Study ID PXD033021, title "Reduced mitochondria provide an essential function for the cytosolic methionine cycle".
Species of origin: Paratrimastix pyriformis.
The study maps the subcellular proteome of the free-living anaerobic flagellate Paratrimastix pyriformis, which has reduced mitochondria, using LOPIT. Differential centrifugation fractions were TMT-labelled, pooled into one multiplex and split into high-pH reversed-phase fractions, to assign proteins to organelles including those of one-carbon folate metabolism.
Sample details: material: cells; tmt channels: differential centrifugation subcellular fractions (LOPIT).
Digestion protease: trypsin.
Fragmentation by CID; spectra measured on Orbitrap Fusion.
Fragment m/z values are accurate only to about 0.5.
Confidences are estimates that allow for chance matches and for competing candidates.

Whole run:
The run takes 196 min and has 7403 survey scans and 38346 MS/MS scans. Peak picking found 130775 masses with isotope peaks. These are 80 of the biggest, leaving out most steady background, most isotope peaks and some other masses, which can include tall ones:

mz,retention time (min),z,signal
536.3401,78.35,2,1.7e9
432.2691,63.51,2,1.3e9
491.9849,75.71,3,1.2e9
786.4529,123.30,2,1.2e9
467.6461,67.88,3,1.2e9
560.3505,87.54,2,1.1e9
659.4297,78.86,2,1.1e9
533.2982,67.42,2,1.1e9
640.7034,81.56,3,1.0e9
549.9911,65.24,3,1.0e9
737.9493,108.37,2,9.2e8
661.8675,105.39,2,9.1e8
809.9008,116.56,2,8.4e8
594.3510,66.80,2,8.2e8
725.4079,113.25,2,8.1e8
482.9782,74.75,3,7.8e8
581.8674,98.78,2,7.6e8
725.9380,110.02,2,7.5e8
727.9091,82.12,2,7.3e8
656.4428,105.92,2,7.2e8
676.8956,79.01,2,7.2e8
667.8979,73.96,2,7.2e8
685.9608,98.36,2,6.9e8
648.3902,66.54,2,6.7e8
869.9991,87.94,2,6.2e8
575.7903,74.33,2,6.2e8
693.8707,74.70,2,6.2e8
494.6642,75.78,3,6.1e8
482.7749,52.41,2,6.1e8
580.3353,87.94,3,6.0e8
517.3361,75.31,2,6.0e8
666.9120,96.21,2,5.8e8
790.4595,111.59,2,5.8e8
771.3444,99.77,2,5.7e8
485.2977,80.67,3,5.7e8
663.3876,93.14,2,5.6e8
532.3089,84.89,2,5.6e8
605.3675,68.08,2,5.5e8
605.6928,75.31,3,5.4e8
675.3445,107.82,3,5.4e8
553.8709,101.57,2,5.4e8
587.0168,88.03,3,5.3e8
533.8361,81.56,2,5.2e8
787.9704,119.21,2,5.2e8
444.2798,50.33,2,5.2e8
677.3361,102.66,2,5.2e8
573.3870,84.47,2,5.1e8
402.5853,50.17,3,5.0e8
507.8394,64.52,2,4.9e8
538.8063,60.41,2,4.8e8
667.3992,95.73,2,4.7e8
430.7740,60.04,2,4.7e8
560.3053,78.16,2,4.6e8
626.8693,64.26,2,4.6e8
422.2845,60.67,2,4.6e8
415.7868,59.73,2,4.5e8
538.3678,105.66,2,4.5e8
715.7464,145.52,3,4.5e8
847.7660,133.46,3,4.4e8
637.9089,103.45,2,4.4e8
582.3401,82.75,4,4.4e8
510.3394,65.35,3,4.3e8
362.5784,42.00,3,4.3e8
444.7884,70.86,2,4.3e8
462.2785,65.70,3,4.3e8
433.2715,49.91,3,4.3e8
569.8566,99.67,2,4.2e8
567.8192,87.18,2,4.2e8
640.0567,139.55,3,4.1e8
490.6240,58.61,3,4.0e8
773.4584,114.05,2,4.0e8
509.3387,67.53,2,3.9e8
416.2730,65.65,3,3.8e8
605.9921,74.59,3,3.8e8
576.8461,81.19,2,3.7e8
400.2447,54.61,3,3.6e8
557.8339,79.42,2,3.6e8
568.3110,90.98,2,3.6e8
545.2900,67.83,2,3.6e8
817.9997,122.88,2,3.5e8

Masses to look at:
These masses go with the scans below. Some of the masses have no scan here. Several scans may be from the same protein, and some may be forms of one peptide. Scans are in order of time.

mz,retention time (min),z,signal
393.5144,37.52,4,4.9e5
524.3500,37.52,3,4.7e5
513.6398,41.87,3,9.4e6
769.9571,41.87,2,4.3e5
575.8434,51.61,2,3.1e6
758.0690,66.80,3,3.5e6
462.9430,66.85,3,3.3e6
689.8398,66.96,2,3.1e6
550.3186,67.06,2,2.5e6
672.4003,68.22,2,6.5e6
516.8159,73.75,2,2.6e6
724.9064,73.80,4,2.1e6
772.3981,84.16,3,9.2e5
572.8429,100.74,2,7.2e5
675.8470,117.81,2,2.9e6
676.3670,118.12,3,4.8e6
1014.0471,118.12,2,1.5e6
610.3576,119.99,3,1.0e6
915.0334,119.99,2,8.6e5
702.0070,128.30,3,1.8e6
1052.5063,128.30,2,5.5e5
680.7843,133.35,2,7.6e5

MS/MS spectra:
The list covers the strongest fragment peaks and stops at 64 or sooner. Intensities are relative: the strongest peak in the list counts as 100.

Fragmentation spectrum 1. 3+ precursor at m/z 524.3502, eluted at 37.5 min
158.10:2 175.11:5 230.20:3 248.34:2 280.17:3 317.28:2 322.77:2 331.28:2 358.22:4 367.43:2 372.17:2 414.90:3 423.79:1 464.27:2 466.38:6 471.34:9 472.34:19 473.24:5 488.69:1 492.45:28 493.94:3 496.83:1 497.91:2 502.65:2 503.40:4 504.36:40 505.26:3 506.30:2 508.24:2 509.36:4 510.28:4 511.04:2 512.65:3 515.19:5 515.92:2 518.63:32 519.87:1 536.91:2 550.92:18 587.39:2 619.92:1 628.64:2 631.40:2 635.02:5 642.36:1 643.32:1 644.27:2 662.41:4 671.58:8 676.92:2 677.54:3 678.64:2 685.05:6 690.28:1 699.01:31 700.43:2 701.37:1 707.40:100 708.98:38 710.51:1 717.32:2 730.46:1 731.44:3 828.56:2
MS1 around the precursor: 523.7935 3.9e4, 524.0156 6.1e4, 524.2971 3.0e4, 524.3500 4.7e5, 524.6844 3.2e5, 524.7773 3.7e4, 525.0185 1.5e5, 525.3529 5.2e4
Call: [+229.1629]-K[+229.1629]GVK[+229.1629]PAQR
How sure: 99%
Source protein: Translation initiation factor 4E (PAPYR_155, A0ABQ8UZE5)
Assigned peaks:
| m/z | ion |
|---|---|
| 518.63 | precursor-H2O³⁺ |
| 699.01 | b7²⁺ |
| 550.92 | b4²⁺ |
| 471.34 | y4 |
| 635.02 | b6²⁺ |
| 175.11 | y1 |
| 414.90 | y5²⁺ |
| 828.56 | y5 |

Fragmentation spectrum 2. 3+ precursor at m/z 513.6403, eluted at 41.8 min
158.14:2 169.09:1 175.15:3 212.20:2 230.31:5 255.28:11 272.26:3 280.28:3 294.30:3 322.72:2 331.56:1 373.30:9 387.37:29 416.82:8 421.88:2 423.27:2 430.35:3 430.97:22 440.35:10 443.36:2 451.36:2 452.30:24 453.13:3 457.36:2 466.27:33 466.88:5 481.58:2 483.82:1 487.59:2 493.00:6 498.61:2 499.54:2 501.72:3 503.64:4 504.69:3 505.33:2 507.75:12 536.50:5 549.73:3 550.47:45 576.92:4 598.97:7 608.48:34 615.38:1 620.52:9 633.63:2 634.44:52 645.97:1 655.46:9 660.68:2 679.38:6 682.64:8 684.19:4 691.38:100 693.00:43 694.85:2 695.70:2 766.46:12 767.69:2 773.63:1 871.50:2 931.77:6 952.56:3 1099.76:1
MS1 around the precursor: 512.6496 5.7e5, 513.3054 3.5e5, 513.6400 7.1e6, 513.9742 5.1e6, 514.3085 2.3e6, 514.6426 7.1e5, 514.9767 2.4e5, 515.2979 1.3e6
Call: [+229.1629]-K[+229.1629]GESAPAPAPR
How sure: 99%
Source protein: Translation initiation factor 4E (PAPYR_155, A0ABQ8UZE5)
Assigned peaks:
| m/z | ion |
|---|---|
| 634.44 | b9²⁺ |
| 550.47 | b7²⁺ |
| 608.48 | y6 |
| 466.27 | b5²⁺ |
| 387.37 | b3²⁺ |
| 430.97 | b4²⁺ |
| 766.46 | y8 |
| 507.75 | precursor-H2O³⁺ |
| 255.28 | y2-NH3 |
| 440.35 | y4 |
| 598.97 | b8²⁺ |
| 679.38 | y7 |
| 931.77 | b5 |
| 175.15 | y1 |
| 952.56 | y10 |
| 294.30 | b1²⁺ |
| 272.26 | y2 |
| 457.36 | b5-H2O²⁺ |
| 322.72 | b2²⁺ |
| 1099.76 | b7 |

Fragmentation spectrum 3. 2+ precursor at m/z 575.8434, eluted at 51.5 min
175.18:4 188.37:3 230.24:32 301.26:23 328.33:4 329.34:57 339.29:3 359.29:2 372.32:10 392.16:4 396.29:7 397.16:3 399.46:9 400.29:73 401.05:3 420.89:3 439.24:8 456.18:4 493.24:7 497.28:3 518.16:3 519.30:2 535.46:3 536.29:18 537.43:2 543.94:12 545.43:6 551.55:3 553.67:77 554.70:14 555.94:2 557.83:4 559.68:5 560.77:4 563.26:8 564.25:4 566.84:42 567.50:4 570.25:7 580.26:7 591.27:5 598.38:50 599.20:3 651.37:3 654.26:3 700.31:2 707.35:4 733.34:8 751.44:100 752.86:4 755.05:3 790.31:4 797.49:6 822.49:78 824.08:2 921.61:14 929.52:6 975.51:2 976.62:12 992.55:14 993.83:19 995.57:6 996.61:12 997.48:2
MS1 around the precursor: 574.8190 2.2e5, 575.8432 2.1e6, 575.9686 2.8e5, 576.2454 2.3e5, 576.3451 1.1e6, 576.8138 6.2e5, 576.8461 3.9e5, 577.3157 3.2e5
Call: [+229.1629]-VAPTPPPSR
How sure: 99%
Source protein: Translation initiation factor 4E (PAPYR_155, A0ABQ8UZE5)
Assigned peaks:
| m/z | ion |
|---|---|
| 751.44 | y7 |
| 822.49 | y8 |
| 400.29 | b2 |
| 329.34 | b1 |
| 598.38 | b4 |
| 566.84 | precursor-H2O²⁺ |
| 301.26 | a1 |
| 536.29 | y5-NH3 |
| 976.62 | b8 |
| 372.32 | a2 |
| 439.24 | y4-NH3 |
| 733.34 | y7-H2O |
| 175.18 | y1 |
| 599.20 | b4 isotope |
| 497.28 | b3 |
| 537.43 | y5-NH3 isotope |
| 359.29 | y3 |

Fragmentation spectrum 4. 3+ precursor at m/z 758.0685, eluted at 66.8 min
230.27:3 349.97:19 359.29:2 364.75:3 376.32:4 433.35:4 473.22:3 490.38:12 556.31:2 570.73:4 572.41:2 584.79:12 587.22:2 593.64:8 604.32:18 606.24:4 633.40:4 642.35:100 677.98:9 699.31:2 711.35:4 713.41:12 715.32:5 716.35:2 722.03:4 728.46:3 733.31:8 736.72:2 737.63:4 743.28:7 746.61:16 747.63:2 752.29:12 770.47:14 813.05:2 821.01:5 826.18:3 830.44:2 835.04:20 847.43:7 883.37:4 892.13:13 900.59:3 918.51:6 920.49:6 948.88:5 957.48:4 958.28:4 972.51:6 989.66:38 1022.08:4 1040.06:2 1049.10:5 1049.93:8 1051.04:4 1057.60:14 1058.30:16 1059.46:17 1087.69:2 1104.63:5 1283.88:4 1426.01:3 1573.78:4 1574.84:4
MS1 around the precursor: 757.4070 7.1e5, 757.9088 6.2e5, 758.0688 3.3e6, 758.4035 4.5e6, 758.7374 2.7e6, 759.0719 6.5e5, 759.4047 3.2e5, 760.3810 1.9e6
Call: [+229.1629]-ENVRPTLEDAANENGGK[+229.1629]
How sure: 99%
Source protein: Translation initiation factor 4E (PAPYR_155, A0ABQ8UZE5)
Assigned peaks:
| m/z | ion |
|---|---|
| 642.35 | b9²⁺ |
| 989.66 | y8 |
| 835.04 | b13²⁺ |
| 604.32 | y4 |
| 770.47 | b12²⁺ |
| 892.13 | b14²⁺ |
| 713.41 | b11²⁺ |
| 490.38 | y3 |
| 752.29 | precursor-H2O³⁺ |
| 584.79 | b8²⁺ |
| 677.98 | b10²⁺ |
| 733.31 | y5 |
| 847.43 | y6 |
| 920.49 | b15²⁺ |
| 972.51 | y8-NH3 |
| 918.51 | y7 |
| 1104.63 | y9 |
| 957.48 | y16²⁺ |
| 711.35 | b4-NH3 |
| 433.35 | y2 |
| 376.32 | y1 |
| 728.46 | b4 |
| 473.22 | b2 |
| 364.75 | b4²⁺ |
| 830.44 | y6-NH3 |
| 572.41 | b3 |

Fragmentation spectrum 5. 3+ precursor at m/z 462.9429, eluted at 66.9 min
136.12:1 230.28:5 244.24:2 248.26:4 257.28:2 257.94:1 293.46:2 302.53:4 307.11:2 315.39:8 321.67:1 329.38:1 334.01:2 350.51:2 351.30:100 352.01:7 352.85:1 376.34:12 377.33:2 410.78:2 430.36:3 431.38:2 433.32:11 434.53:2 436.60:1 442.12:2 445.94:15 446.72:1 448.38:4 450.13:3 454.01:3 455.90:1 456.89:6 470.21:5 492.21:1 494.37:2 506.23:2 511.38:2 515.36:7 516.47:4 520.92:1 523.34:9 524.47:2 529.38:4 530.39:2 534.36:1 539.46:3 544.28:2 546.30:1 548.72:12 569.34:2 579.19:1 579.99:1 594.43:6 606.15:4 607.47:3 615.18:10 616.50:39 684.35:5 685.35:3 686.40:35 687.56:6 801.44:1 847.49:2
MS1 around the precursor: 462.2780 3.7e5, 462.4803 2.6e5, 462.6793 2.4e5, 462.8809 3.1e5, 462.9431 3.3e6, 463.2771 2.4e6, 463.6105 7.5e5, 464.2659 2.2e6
Call: [+229.1629]-TRVDYFK[+229.1629]
How sure: 85%
Source protein: Proteasome subunit beta (PAPYR_9917, A0ABQ8U765)
Assigned peaks:
| m/z | ion |
|---|---|
| 351.30 | b4²⁺ |
| 686.40 | y3 |
| 376.34 | y1 |
| 523.34 | y2 |
| 687.56 | y3 isotope |
| 470.21 | b2-NH3 |
| 569.34 | b3-NH3 |
| 244.24 | b2²⁺ |
| 377.33 | y1 isotope |
| 524.47 | y2 isotope |

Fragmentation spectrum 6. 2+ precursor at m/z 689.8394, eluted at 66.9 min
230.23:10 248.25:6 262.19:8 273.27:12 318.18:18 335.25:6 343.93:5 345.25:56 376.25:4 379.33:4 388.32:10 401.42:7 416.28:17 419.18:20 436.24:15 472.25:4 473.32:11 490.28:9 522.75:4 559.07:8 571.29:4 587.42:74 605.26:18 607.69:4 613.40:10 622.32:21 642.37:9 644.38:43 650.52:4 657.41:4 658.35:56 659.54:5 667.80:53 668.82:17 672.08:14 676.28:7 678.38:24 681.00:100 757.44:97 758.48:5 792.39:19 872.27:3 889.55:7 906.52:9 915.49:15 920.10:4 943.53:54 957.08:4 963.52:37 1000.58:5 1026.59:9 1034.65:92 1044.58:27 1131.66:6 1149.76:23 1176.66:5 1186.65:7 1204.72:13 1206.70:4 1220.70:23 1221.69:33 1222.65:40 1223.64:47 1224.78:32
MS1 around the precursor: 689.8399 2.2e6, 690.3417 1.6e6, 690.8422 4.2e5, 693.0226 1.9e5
Call: [+229.1629]-DAGNVAWTC[+57.0215]R
How sure: 99%
Source protein: peptidylprolyl isomerase (PAPYR_10369, A0ABQ8UDE8)
Assigned peaks:
| m/z | ion |
|---|---|
| 681.00 | precursor-H2O²⁺ |
| 757.44 | b6 |
| 1034.65 | y9 |
| 587.42 | b4 |
| 345.25 | b1 |
| 943.53 | b7 |
| 963.52 | y8 |
| 1044.58 | b8 |
| 622.32 | y4 |
| 419.18 | y3-NH3 |
| 792.39 | y6 |
| 605.26 | y4-NH3 |
| 318.18 | y2-NH3 |
| 416.28 | b2 |
| 436.24 | y3 |
| 915.49 | a7 |
| 1204.72 | b9 |
| 473.32 | b3 |
| 388.32 | a2 |
| 906.52 | y7 |
| 1026.59 | b8-H2O |
| 676.28 | y5-NH3 |
| 1186.65 | b9-H2O |
| 889.55 | y7-NH3 |
| 335.25 | y2 |
| 1176.66 | a9 |
| 758.48 | b6 isotope |

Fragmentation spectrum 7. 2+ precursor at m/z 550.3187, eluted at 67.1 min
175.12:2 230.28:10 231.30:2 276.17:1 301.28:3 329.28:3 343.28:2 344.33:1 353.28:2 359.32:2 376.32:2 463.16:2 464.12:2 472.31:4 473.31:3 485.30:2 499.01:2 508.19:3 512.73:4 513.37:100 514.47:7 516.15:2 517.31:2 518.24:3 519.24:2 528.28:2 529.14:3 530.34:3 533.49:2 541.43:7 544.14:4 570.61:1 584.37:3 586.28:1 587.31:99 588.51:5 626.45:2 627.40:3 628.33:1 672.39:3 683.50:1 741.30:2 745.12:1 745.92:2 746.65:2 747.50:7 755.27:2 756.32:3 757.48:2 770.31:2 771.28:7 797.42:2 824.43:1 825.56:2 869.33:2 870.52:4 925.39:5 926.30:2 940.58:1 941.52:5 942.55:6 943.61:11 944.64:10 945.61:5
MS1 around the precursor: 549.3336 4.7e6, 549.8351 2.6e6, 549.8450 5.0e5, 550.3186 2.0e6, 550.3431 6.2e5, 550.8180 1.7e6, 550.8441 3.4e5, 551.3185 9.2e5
Call: [+229.1629]-DELLAPGR
How sure: 15%
Lower-ranked matches: [+229.1629]-EIDPQIR, probability 10%
Source protein: PIK helical domain-containing protein (PAPYR_5085, A0ABQ8UNY0), if the peptide is right
Assigned peaks (best match):
| m/z | ion |
|---|---|
| 513.37 | y5 |
| 587.31 | b3 |
| 541.43 | precursor-H2O²⁺ |
| 514.47 | y5 isotope |
| 588.51 | b3 isotope |
| 925.39 | b7 |
| 329.28 | y3 |
| 672.39 | a4 |
| 175.12 | y1 |
| 626.45 | y6 |
| 926.30 | b7 isotope |

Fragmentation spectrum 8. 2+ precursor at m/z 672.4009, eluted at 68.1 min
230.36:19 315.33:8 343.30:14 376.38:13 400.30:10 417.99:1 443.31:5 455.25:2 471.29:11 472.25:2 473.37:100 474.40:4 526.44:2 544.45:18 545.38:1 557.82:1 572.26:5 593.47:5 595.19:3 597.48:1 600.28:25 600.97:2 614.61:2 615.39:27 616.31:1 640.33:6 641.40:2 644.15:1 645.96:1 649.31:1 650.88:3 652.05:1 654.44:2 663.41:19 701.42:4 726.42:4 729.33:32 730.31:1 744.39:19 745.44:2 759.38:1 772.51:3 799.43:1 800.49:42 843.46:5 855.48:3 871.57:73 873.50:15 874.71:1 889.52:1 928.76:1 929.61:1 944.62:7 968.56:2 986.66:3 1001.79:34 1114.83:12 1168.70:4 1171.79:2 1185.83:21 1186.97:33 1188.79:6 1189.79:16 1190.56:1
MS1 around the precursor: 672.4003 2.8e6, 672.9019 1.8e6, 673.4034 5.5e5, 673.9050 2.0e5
Call: [+229.1629]-LGAEEAAPK[+229.1629]
How sure: 99%
Source protein: Translation initiation factor 4E (PAPYR_155, A0ABQ8UZE5)
Assigned peaks:
| m/z | ion |
|---|---|
| 473.37 | y2 |
| 871.57 | b7 |
| 800.49 | b6 |
| 1001.79 | y8 |
| 729.33 | b5 |
| 615.39 | y4 |
| 600.28 | b4 |
| 744.39 | y5 |
| 663.41 | precursor-H2O²⁺ |
| 544.45 | y3 |
| 873.50 | y6 |
| 343.30 | b1 |
| 376.38 | y1 |
| 471.29 | b3 |
| 400.30 | b2 |
| 315.33 | a1 |
| 944.62 | y7 |
| 843.46 | a7 |
| 443.31 | a3 |
| 701.42 | a5 |
| 474.40 | y2 isotope |
| 726.42 | y5-H2O |
| 772.51 | a6 |
| 855.48 | y6-H2O |
| 472.25 | b3 isotope |
| 455.25 | y2-H2O |
| 745.44 | y5 isotope |
| 545.38 | y3 isotope |
| 730.31 | b5 isotope |
| 616.31 | y4 isotope |

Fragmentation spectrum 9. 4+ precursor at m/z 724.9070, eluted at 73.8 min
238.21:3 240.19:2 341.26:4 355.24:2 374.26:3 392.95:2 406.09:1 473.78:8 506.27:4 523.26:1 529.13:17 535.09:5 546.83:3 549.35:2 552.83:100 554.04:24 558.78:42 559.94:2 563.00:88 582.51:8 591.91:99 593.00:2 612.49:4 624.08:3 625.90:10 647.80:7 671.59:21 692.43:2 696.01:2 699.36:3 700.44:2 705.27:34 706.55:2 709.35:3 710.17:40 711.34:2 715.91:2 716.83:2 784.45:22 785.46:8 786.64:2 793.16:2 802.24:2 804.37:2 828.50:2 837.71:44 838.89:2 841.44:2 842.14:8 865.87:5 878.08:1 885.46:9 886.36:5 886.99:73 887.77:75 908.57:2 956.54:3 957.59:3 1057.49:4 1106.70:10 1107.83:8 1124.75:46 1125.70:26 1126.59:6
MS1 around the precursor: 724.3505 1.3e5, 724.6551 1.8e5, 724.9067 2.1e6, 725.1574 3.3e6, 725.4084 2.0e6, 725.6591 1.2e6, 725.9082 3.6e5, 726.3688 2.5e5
Call: [+229.1629]-K[+229.1629]HSAPAEAPAPSAVPAATPEALAQR
How sure: 99%
Source protein: Translation initiation factor 4E (PAPYR_155, A0ABQ8UZE5)
Assigned peaks:
| m/z | ion |
|---|---|
| 591.91 | b14³⁺ |
| 563.00 | y11²⁺ |
| 886.99 | b14²⁺ |
| 1124.75 | y11 |
| 837.71 | b13²⁺ |
| 558.78 | b13³⁺ or y5 |
| 710.17 | b10²⁺ |
| 705.27 | b18³⁺ |
| 1125.70 | y11 isotope |
| 784.45 | y7 |
| 671.59 | b17³⁺ |
| 1106.70 | y11-H2O |
| 625.90 | b8²⁺ |
| 885.46 | y8 |
| 785.46 | y7 isotope |
| 842.14 | b22³⁺ |
| 1107.83 | y11-H2O isotope |
| 886.36 | y8 isotope |
| 612.49 | y12²⁺ |
| 956.54 | y9 |
| 374.26 | y3 |
| 392.95 | y7²⁺ |
| 706.55 | b2-H2O |

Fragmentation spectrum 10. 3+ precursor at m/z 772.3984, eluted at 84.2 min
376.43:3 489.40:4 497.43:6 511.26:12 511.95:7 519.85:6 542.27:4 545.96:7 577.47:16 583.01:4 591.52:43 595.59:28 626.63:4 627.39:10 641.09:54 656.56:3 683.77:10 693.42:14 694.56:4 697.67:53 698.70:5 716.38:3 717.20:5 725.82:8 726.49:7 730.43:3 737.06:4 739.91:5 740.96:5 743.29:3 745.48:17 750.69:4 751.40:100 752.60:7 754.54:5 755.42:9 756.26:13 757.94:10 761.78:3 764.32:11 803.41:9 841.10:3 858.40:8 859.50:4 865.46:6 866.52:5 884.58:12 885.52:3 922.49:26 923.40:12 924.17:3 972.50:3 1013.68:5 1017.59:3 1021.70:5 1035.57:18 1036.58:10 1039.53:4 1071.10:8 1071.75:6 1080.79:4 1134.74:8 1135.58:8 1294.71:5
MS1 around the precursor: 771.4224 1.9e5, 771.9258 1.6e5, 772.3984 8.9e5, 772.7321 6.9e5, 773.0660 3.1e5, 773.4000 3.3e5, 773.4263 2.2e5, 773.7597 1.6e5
Call: [+229.1629]-LAQLTQHC[+57.0215]VIGTAGM[+15.9949]QADR
How sure: 99%
Source protein: Proteasome subunit beta (PAPYR_9917, A0ABQ8U765)
Assigned peaks:
| m/z | ion |
|---|---|
| 641.09 | b9²⁺ |
| 697.67 | b10²⁺ |
| 591.52 | b8²⁺ |
| 922.49 | y9 |
| 1035.57 | y10 |
| 693.42 | y6 |
| 884.58 | b6 |
| 511.26 | b7²⁺ |
| 923.40 | y9 isotope |
| 764.32 | y7 |
| 1036.58 | y10 isotope |
| 725.82 | b11²⁺ |
| 1071.10 | b18²⁺ |
| 1134.74 | y11 |
| 865.46 | y8 |
| 1294.71 | y12 |
| 1021.70 | b7 |
| 1013.68 | b17²⁺ |
| 694.56 | y6 isotope |
| 489.40 | y4 |
| 716.38 | y13²⁺ |
| 885.52 | b6 isotope |

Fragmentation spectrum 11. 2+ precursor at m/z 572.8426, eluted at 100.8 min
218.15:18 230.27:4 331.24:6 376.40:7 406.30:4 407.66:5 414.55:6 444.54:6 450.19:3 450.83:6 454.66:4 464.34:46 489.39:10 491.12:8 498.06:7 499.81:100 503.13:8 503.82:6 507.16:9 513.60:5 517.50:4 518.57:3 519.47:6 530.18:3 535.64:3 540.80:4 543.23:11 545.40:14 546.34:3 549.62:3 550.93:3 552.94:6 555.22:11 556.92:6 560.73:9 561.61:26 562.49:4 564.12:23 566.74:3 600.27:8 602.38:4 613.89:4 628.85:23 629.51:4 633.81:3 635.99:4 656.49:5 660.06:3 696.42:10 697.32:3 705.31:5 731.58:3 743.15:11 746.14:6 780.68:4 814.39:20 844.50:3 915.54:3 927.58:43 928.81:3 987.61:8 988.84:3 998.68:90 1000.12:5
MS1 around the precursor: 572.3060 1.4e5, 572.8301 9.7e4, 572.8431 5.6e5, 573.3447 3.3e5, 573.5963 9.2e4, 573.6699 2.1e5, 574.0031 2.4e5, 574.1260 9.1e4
Call: [+229.1629]-TITPTALAQ
How sure: 99%
Source protein: Proteasome subunit beta (PAPYR_9917, A0ABQ8U765)
Assigned peaks:
| m/z | ion |
|---|---|
| 998.68 | b8 |
| 927.58 | b7 |
| 564.12 | precursor-H2O²⁺ |
| 814.39 | y8 or b6 |
| 218.15 | y2 |
| 545.40 | b3 |
| 743.15 | b5 |
| 503.13 | y5 |
| 600.27 | y6 |
| 546.34 | b3 isotope |

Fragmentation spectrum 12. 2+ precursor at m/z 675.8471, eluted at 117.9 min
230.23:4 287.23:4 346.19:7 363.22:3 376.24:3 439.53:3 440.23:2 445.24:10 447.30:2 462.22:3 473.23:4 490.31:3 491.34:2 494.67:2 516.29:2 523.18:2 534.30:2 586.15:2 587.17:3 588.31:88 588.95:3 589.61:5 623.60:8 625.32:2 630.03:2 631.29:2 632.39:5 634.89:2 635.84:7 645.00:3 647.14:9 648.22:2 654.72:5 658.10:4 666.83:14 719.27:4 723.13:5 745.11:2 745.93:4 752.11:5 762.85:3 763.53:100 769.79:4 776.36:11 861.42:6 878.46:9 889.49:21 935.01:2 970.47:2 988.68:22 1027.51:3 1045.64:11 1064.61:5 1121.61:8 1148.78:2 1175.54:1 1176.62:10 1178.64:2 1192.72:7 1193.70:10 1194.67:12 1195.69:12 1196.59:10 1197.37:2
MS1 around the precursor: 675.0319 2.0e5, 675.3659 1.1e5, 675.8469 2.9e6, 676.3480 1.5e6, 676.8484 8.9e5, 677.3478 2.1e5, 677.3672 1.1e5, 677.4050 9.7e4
Call: [+229.1629]-GWDMGLVGMR
How sure: 99%
Source protein: peptidylprolyl isomerase (PAPYR_10369, A0ABQ8UDE8)
Assigned peaks:
| m/z | ion |
|---|---|
| 763.53 | y7 |
| 588.31 | b3 |
| 988.68 | b7 |
| 889.49 | b6 |
| 666.83 | precursor-H2O²⁺ |
| 1045.64 | b8 |
| 776.36 | b5 |
| 445.24 | a2 or y4-NH3 |
| 1176.62 | b9 |
| 878.46 | y8 |
| 346.19 | y3-NH3 |
| 632.39 | y6 |
| 1064.61 | y9 |
| 287.23 | b1 |
| 719.27 | b4 |
| 473.23 | b2 |
| 363.22 | y3 |
| 462.22 | y4 |
| 1027.51 | b8-H2O |
| 970.47 | b7-H2O |

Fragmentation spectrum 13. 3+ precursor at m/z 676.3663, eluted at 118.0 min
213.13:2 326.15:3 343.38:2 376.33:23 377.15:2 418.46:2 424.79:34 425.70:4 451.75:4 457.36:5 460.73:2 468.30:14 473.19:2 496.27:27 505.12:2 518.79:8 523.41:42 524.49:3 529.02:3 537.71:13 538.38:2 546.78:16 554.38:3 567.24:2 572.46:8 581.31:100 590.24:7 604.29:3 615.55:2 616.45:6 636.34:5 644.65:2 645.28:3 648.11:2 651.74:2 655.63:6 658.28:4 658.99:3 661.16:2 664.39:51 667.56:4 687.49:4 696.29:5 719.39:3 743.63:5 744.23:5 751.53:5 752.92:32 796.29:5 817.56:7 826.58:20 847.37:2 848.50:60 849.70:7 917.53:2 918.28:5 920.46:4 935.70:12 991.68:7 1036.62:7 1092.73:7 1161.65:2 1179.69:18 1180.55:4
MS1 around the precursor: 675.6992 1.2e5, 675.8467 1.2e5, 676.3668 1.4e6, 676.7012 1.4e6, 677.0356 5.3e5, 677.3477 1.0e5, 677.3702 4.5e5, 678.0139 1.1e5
Call: [+229.1629]-GAVFDSNATSPDLFK[+229.1629]
How sure: 99%
Source protein: peptidylprolyl isomerase (PAPYR_10369, A0ABQ8UDE8)
Assigned peaks:
| m/z | ion |
|---|---|
| 581.31 | b10-H2O²⁺ |
| 848.50 | y5 |
| 523.41 | y2 |
| 424.79 | y5²⁺ |
| 752.92 | b13²⁺ |
| 496.27 | b8²⁺ |
| 376.33 | y1 |
| 826.58 | b14²⁺ or y13-H2O²⁺ |
| 1179.69 | b10 |
| 546.78 | b9²⁺ |
| 468.30 | y6²⁺ |
| 537.71 | b9-H2O²⁺ |
| 935.70 | y6 |
| 518.79 | y7²⁺ |
| 1092.73 | b9 |
| 991.68 | b8 |
| 849.70 | y5 isotope |
| 1036.62 | y7 |
| 751.53 | y4 |
| 457.36 | b3 |
| 920.46 | b7 |
| 1180.55 | b10 isotope |
| 719.39 | b5 |
| 554.38 | y8²⁺ |
| 524.49 | y2 isotope |
| 1161.65 | b10-H2O |
| 377.15 | y1 isotope |

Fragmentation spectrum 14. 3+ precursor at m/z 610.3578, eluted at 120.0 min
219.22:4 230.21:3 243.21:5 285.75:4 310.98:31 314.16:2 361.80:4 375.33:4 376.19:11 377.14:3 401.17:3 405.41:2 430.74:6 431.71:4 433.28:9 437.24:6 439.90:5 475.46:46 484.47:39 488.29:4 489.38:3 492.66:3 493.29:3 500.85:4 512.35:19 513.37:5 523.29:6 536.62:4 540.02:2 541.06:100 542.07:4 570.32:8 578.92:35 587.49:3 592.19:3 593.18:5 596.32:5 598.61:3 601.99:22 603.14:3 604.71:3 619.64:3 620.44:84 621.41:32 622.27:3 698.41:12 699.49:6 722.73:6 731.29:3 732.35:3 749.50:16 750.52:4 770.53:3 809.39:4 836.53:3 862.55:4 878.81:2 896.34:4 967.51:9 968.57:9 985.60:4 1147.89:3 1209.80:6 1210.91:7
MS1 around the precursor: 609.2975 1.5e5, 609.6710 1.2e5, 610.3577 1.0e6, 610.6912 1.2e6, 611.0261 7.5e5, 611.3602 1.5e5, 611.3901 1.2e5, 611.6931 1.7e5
Call: [+229.1629]-GPGAPLSSALEPFK[+229.1629]
How sure: 99%
Source protein: CYTH domain-containing protein (PAPYR_7448, A0ABQ8UD12)
Assigned peaks:
| m/z | ion |
|---|---|
| 541.06 | b10²⁺ |
| 620.44 | y3 |
| 475.46 | b9-H2O²⁺ |
| 484.47 | b9²⁺ |
| 621.41 | y3 isotope |
| 310.98 | y3²⁺ |
| 601.99 | y9-H2O²⁺ |
| 512.35 | b4 |
| 749.50 | y4 |
| 376.19 | y1 |
| 967.51 | b9 |
| 1209.80 | b11 |
| 523.29 | y2 |
| 513.37 | b4 isotope |
| 862.55 | y5 |
| 750.52 | y4 isotope |
| 809.39 | b7 |
| 377.14 | y1 isotope |
| 405.41 | b7²⁺ |

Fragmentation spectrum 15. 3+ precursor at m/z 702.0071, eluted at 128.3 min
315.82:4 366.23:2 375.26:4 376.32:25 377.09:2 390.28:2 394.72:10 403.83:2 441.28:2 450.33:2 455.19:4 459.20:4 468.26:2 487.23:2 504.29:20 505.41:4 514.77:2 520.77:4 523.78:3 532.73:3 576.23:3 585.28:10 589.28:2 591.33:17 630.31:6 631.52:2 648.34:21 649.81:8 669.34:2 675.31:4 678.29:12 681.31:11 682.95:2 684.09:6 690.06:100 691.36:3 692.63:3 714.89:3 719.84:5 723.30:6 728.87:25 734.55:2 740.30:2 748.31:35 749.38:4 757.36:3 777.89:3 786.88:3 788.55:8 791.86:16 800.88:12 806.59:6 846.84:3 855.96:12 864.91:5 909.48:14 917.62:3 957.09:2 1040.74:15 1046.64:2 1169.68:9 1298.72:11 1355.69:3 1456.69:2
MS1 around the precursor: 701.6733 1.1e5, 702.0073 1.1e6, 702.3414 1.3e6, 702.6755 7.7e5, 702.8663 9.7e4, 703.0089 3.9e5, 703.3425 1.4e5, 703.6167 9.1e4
Call: [+229.1629]-WC[+57.0215]FWMEEGTGSQK[+229.1629]
How sure: 99%
Source protein: Translation initiation factor 4E (PAPYR_155, A0ABQ8UZE5)
Assigned peaks:
| m/z | ion |
|---|---|
| 748.31 | b10-H2O²⁺ |
| 376.32 | y1 |
| 728.87 | b9²⁺ |
| 648.34 | y4 |
| 504.29 | y2 |
| 591.33 | y3 |
| 791.86 | b11-H2O²⁺ |
| 1040.74 | b5 |
| 909.48 | b4 |
| 800.88 | b11²⁺ |
| 678.29 | b8²⁺ |
| 855.96 | b12-H2O²⁺ |
| 1298.72 | b7 |
| 394.72 | y6-H2O²⁺ |
| 585.28 | b6²⁺ |
| 1169.68 | b6 |
| 788.55 | y6-H2O |
| 649.81 | b7²⁺ |
| 806.59 | y6 |
| 723.30 | b3 |
| 719.84 | b9-H2O²⁺ |
| 864.91 | b12²⁺ |
| 505.41 | y2 isotope |
| 375.26 | y5²⁺ |
| 532.73 | y8²⁺ |
| 917.62 | y7-H2O |
| 757.36 | b10²⁺ |
| 691.36 | y10²⁺ |
| 523.78 | y8-H2O²⁺ |
| 1355.69 | b8 |
| 576.23 | b2 |
| 403.83 | y6²⁺ |
| 669.34 | b8-H2O²⁺ |
| 1456.69 | b9 |

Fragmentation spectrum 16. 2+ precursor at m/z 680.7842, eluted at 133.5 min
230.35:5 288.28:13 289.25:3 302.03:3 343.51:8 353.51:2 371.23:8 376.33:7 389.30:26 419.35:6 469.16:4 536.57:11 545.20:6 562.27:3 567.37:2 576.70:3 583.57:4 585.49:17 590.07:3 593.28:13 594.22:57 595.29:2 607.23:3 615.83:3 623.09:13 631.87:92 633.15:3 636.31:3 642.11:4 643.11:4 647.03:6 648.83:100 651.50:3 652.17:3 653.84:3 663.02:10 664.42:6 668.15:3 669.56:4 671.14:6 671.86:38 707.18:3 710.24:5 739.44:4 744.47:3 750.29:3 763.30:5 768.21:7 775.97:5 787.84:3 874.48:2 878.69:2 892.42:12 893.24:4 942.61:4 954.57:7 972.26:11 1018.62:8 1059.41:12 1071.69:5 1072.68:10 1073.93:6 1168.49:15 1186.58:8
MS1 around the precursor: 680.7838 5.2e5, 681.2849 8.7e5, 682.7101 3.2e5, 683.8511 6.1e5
Call: none found

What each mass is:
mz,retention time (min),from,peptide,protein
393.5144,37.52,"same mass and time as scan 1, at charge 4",[+229.1629]-K[+229.1629]GVK[+229.1629]PAQR,Translation initiation factor 4E (A0ABQ8UZE5)
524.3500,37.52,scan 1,[+229.1629]-K[+229.1629]GVK[+229.1629]PAQR,Translation initiation factor 4E (A0ABQ8UZE5)
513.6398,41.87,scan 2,[+229.1629]-K[+229.1629]GESAPAPAPR,Translation initiation factor 4E (A0ABQ8UZE5)
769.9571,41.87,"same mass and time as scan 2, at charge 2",[+229.1629]-K[+229.1629]GESAPAPAPR,Translation initiation factor 4E (A0ABQ8UZE5)
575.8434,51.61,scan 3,[+229.1629]-VAPTPPPSR,Translation initiation factor 4E (A0ABQ8UZE5)
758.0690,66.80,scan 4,[+229.1629]-ENVRPTLEDAANENGGK[+229.1629],Translation initiation factor 4E (A0ABQ8UZE5)
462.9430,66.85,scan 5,[+229.1629]-TRVDYFK[+229.1629],Proteasome subunit beta (A0ABQ8U765)
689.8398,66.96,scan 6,[+229.1629]-DAGNVAWTC[+57.0215]R,peptidylprolyl isomerase (A0ABQ8UDE8)
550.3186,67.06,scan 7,[+229.1629]-DELLAPGR (only a guess),"PIK helical domain-containing protein (A0ABQ8UNY0), if the peptide is right"
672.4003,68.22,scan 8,[+229.1629]-LGAEEAAPK[+229.1629],Translation initiation factor 4E (A0ABQ8UZE5)
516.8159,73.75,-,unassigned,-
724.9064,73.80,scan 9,[+229.1629]-K[+229.1629]HSAPAEAPAPSAVPAATPEALAQR,Translation initiation factor 4E (A0ABQ8UZE5)
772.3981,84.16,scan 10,[+229.1629]-LAQLTQHC[+57.0215]VIGTAGM[+15.9949]QADR,Proteasome subunit beta (A0ABQ8U765)
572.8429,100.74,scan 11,[+229.1629]-TITPTALAQ,Proteasome subunit beta (A0ABQ8U765)
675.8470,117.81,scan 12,[+229.1629]-GWDMGLVGMR,peptidylprolyl isomerase (A0ABQ8UDE8)
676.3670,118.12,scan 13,[+229.1629]-GAVFDSNATSPDLFK[+229.1629],peptidylprolyl isomerase (A0ABQ8UDE8)
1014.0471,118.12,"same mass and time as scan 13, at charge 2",[+229.1629]-GAVFDSNATSPDLFK[+229.1629],peptidylprolyl isomerase (A0ABQ8UDE8)
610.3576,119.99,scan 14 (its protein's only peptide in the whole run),[+229.1629]-GPGAPLSSALEPFK[+229.1629],CYTH domain-containing protein (A0ABQ8UD12) (rests on one peptide)
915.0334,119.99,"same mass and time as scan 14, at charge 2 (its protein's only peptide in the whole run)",[+229.1629]-GPGAPLSSALEPFK[+229.1629],CYTH domain-containing protein (A0ABQ8UD12) (rests on one peptide)
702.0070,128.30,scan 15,[+229.1629]-WC[+57.0215]FWMEEGTGSQK[+229.1629],Translation initiation factor 4E (A0ABQ8UZE5)
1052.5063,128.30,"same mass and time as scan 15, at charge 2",[+229.1629]-WC[+57.0215]FWMEEGTGSQK[+229.1629],Translation initiation factor 4E (A0ABQ8UZE5)
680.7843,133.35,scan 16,unassigned,-

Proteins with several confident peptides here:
- Scans 1, 2, 3, 4, 8, 9 and 15: 7 peptides of Translation initiation factor 4E (PAPYR_155, A0ABQ8UZE5). These scans cover residues 47-59, 109-125, 227-237, 426-434, 494-518, 727-734 and 773-781 of its 875 residues.
- Scans 5, 10 and 11: 3 peptides of Proteasome subunit beta (PAPYR_9917, A0ABQ8U765). These scans cover residues 57-75, 84-90 and 96-104 of its 234 residues.
- Scans 6, 12 and 13: 3 peptides of peptidylprolyl isomerase (PAPYR_10369, A0ABQ8UDE8). These scans cover residues 142-151, 210-224 and 235-244 of its 331 residues.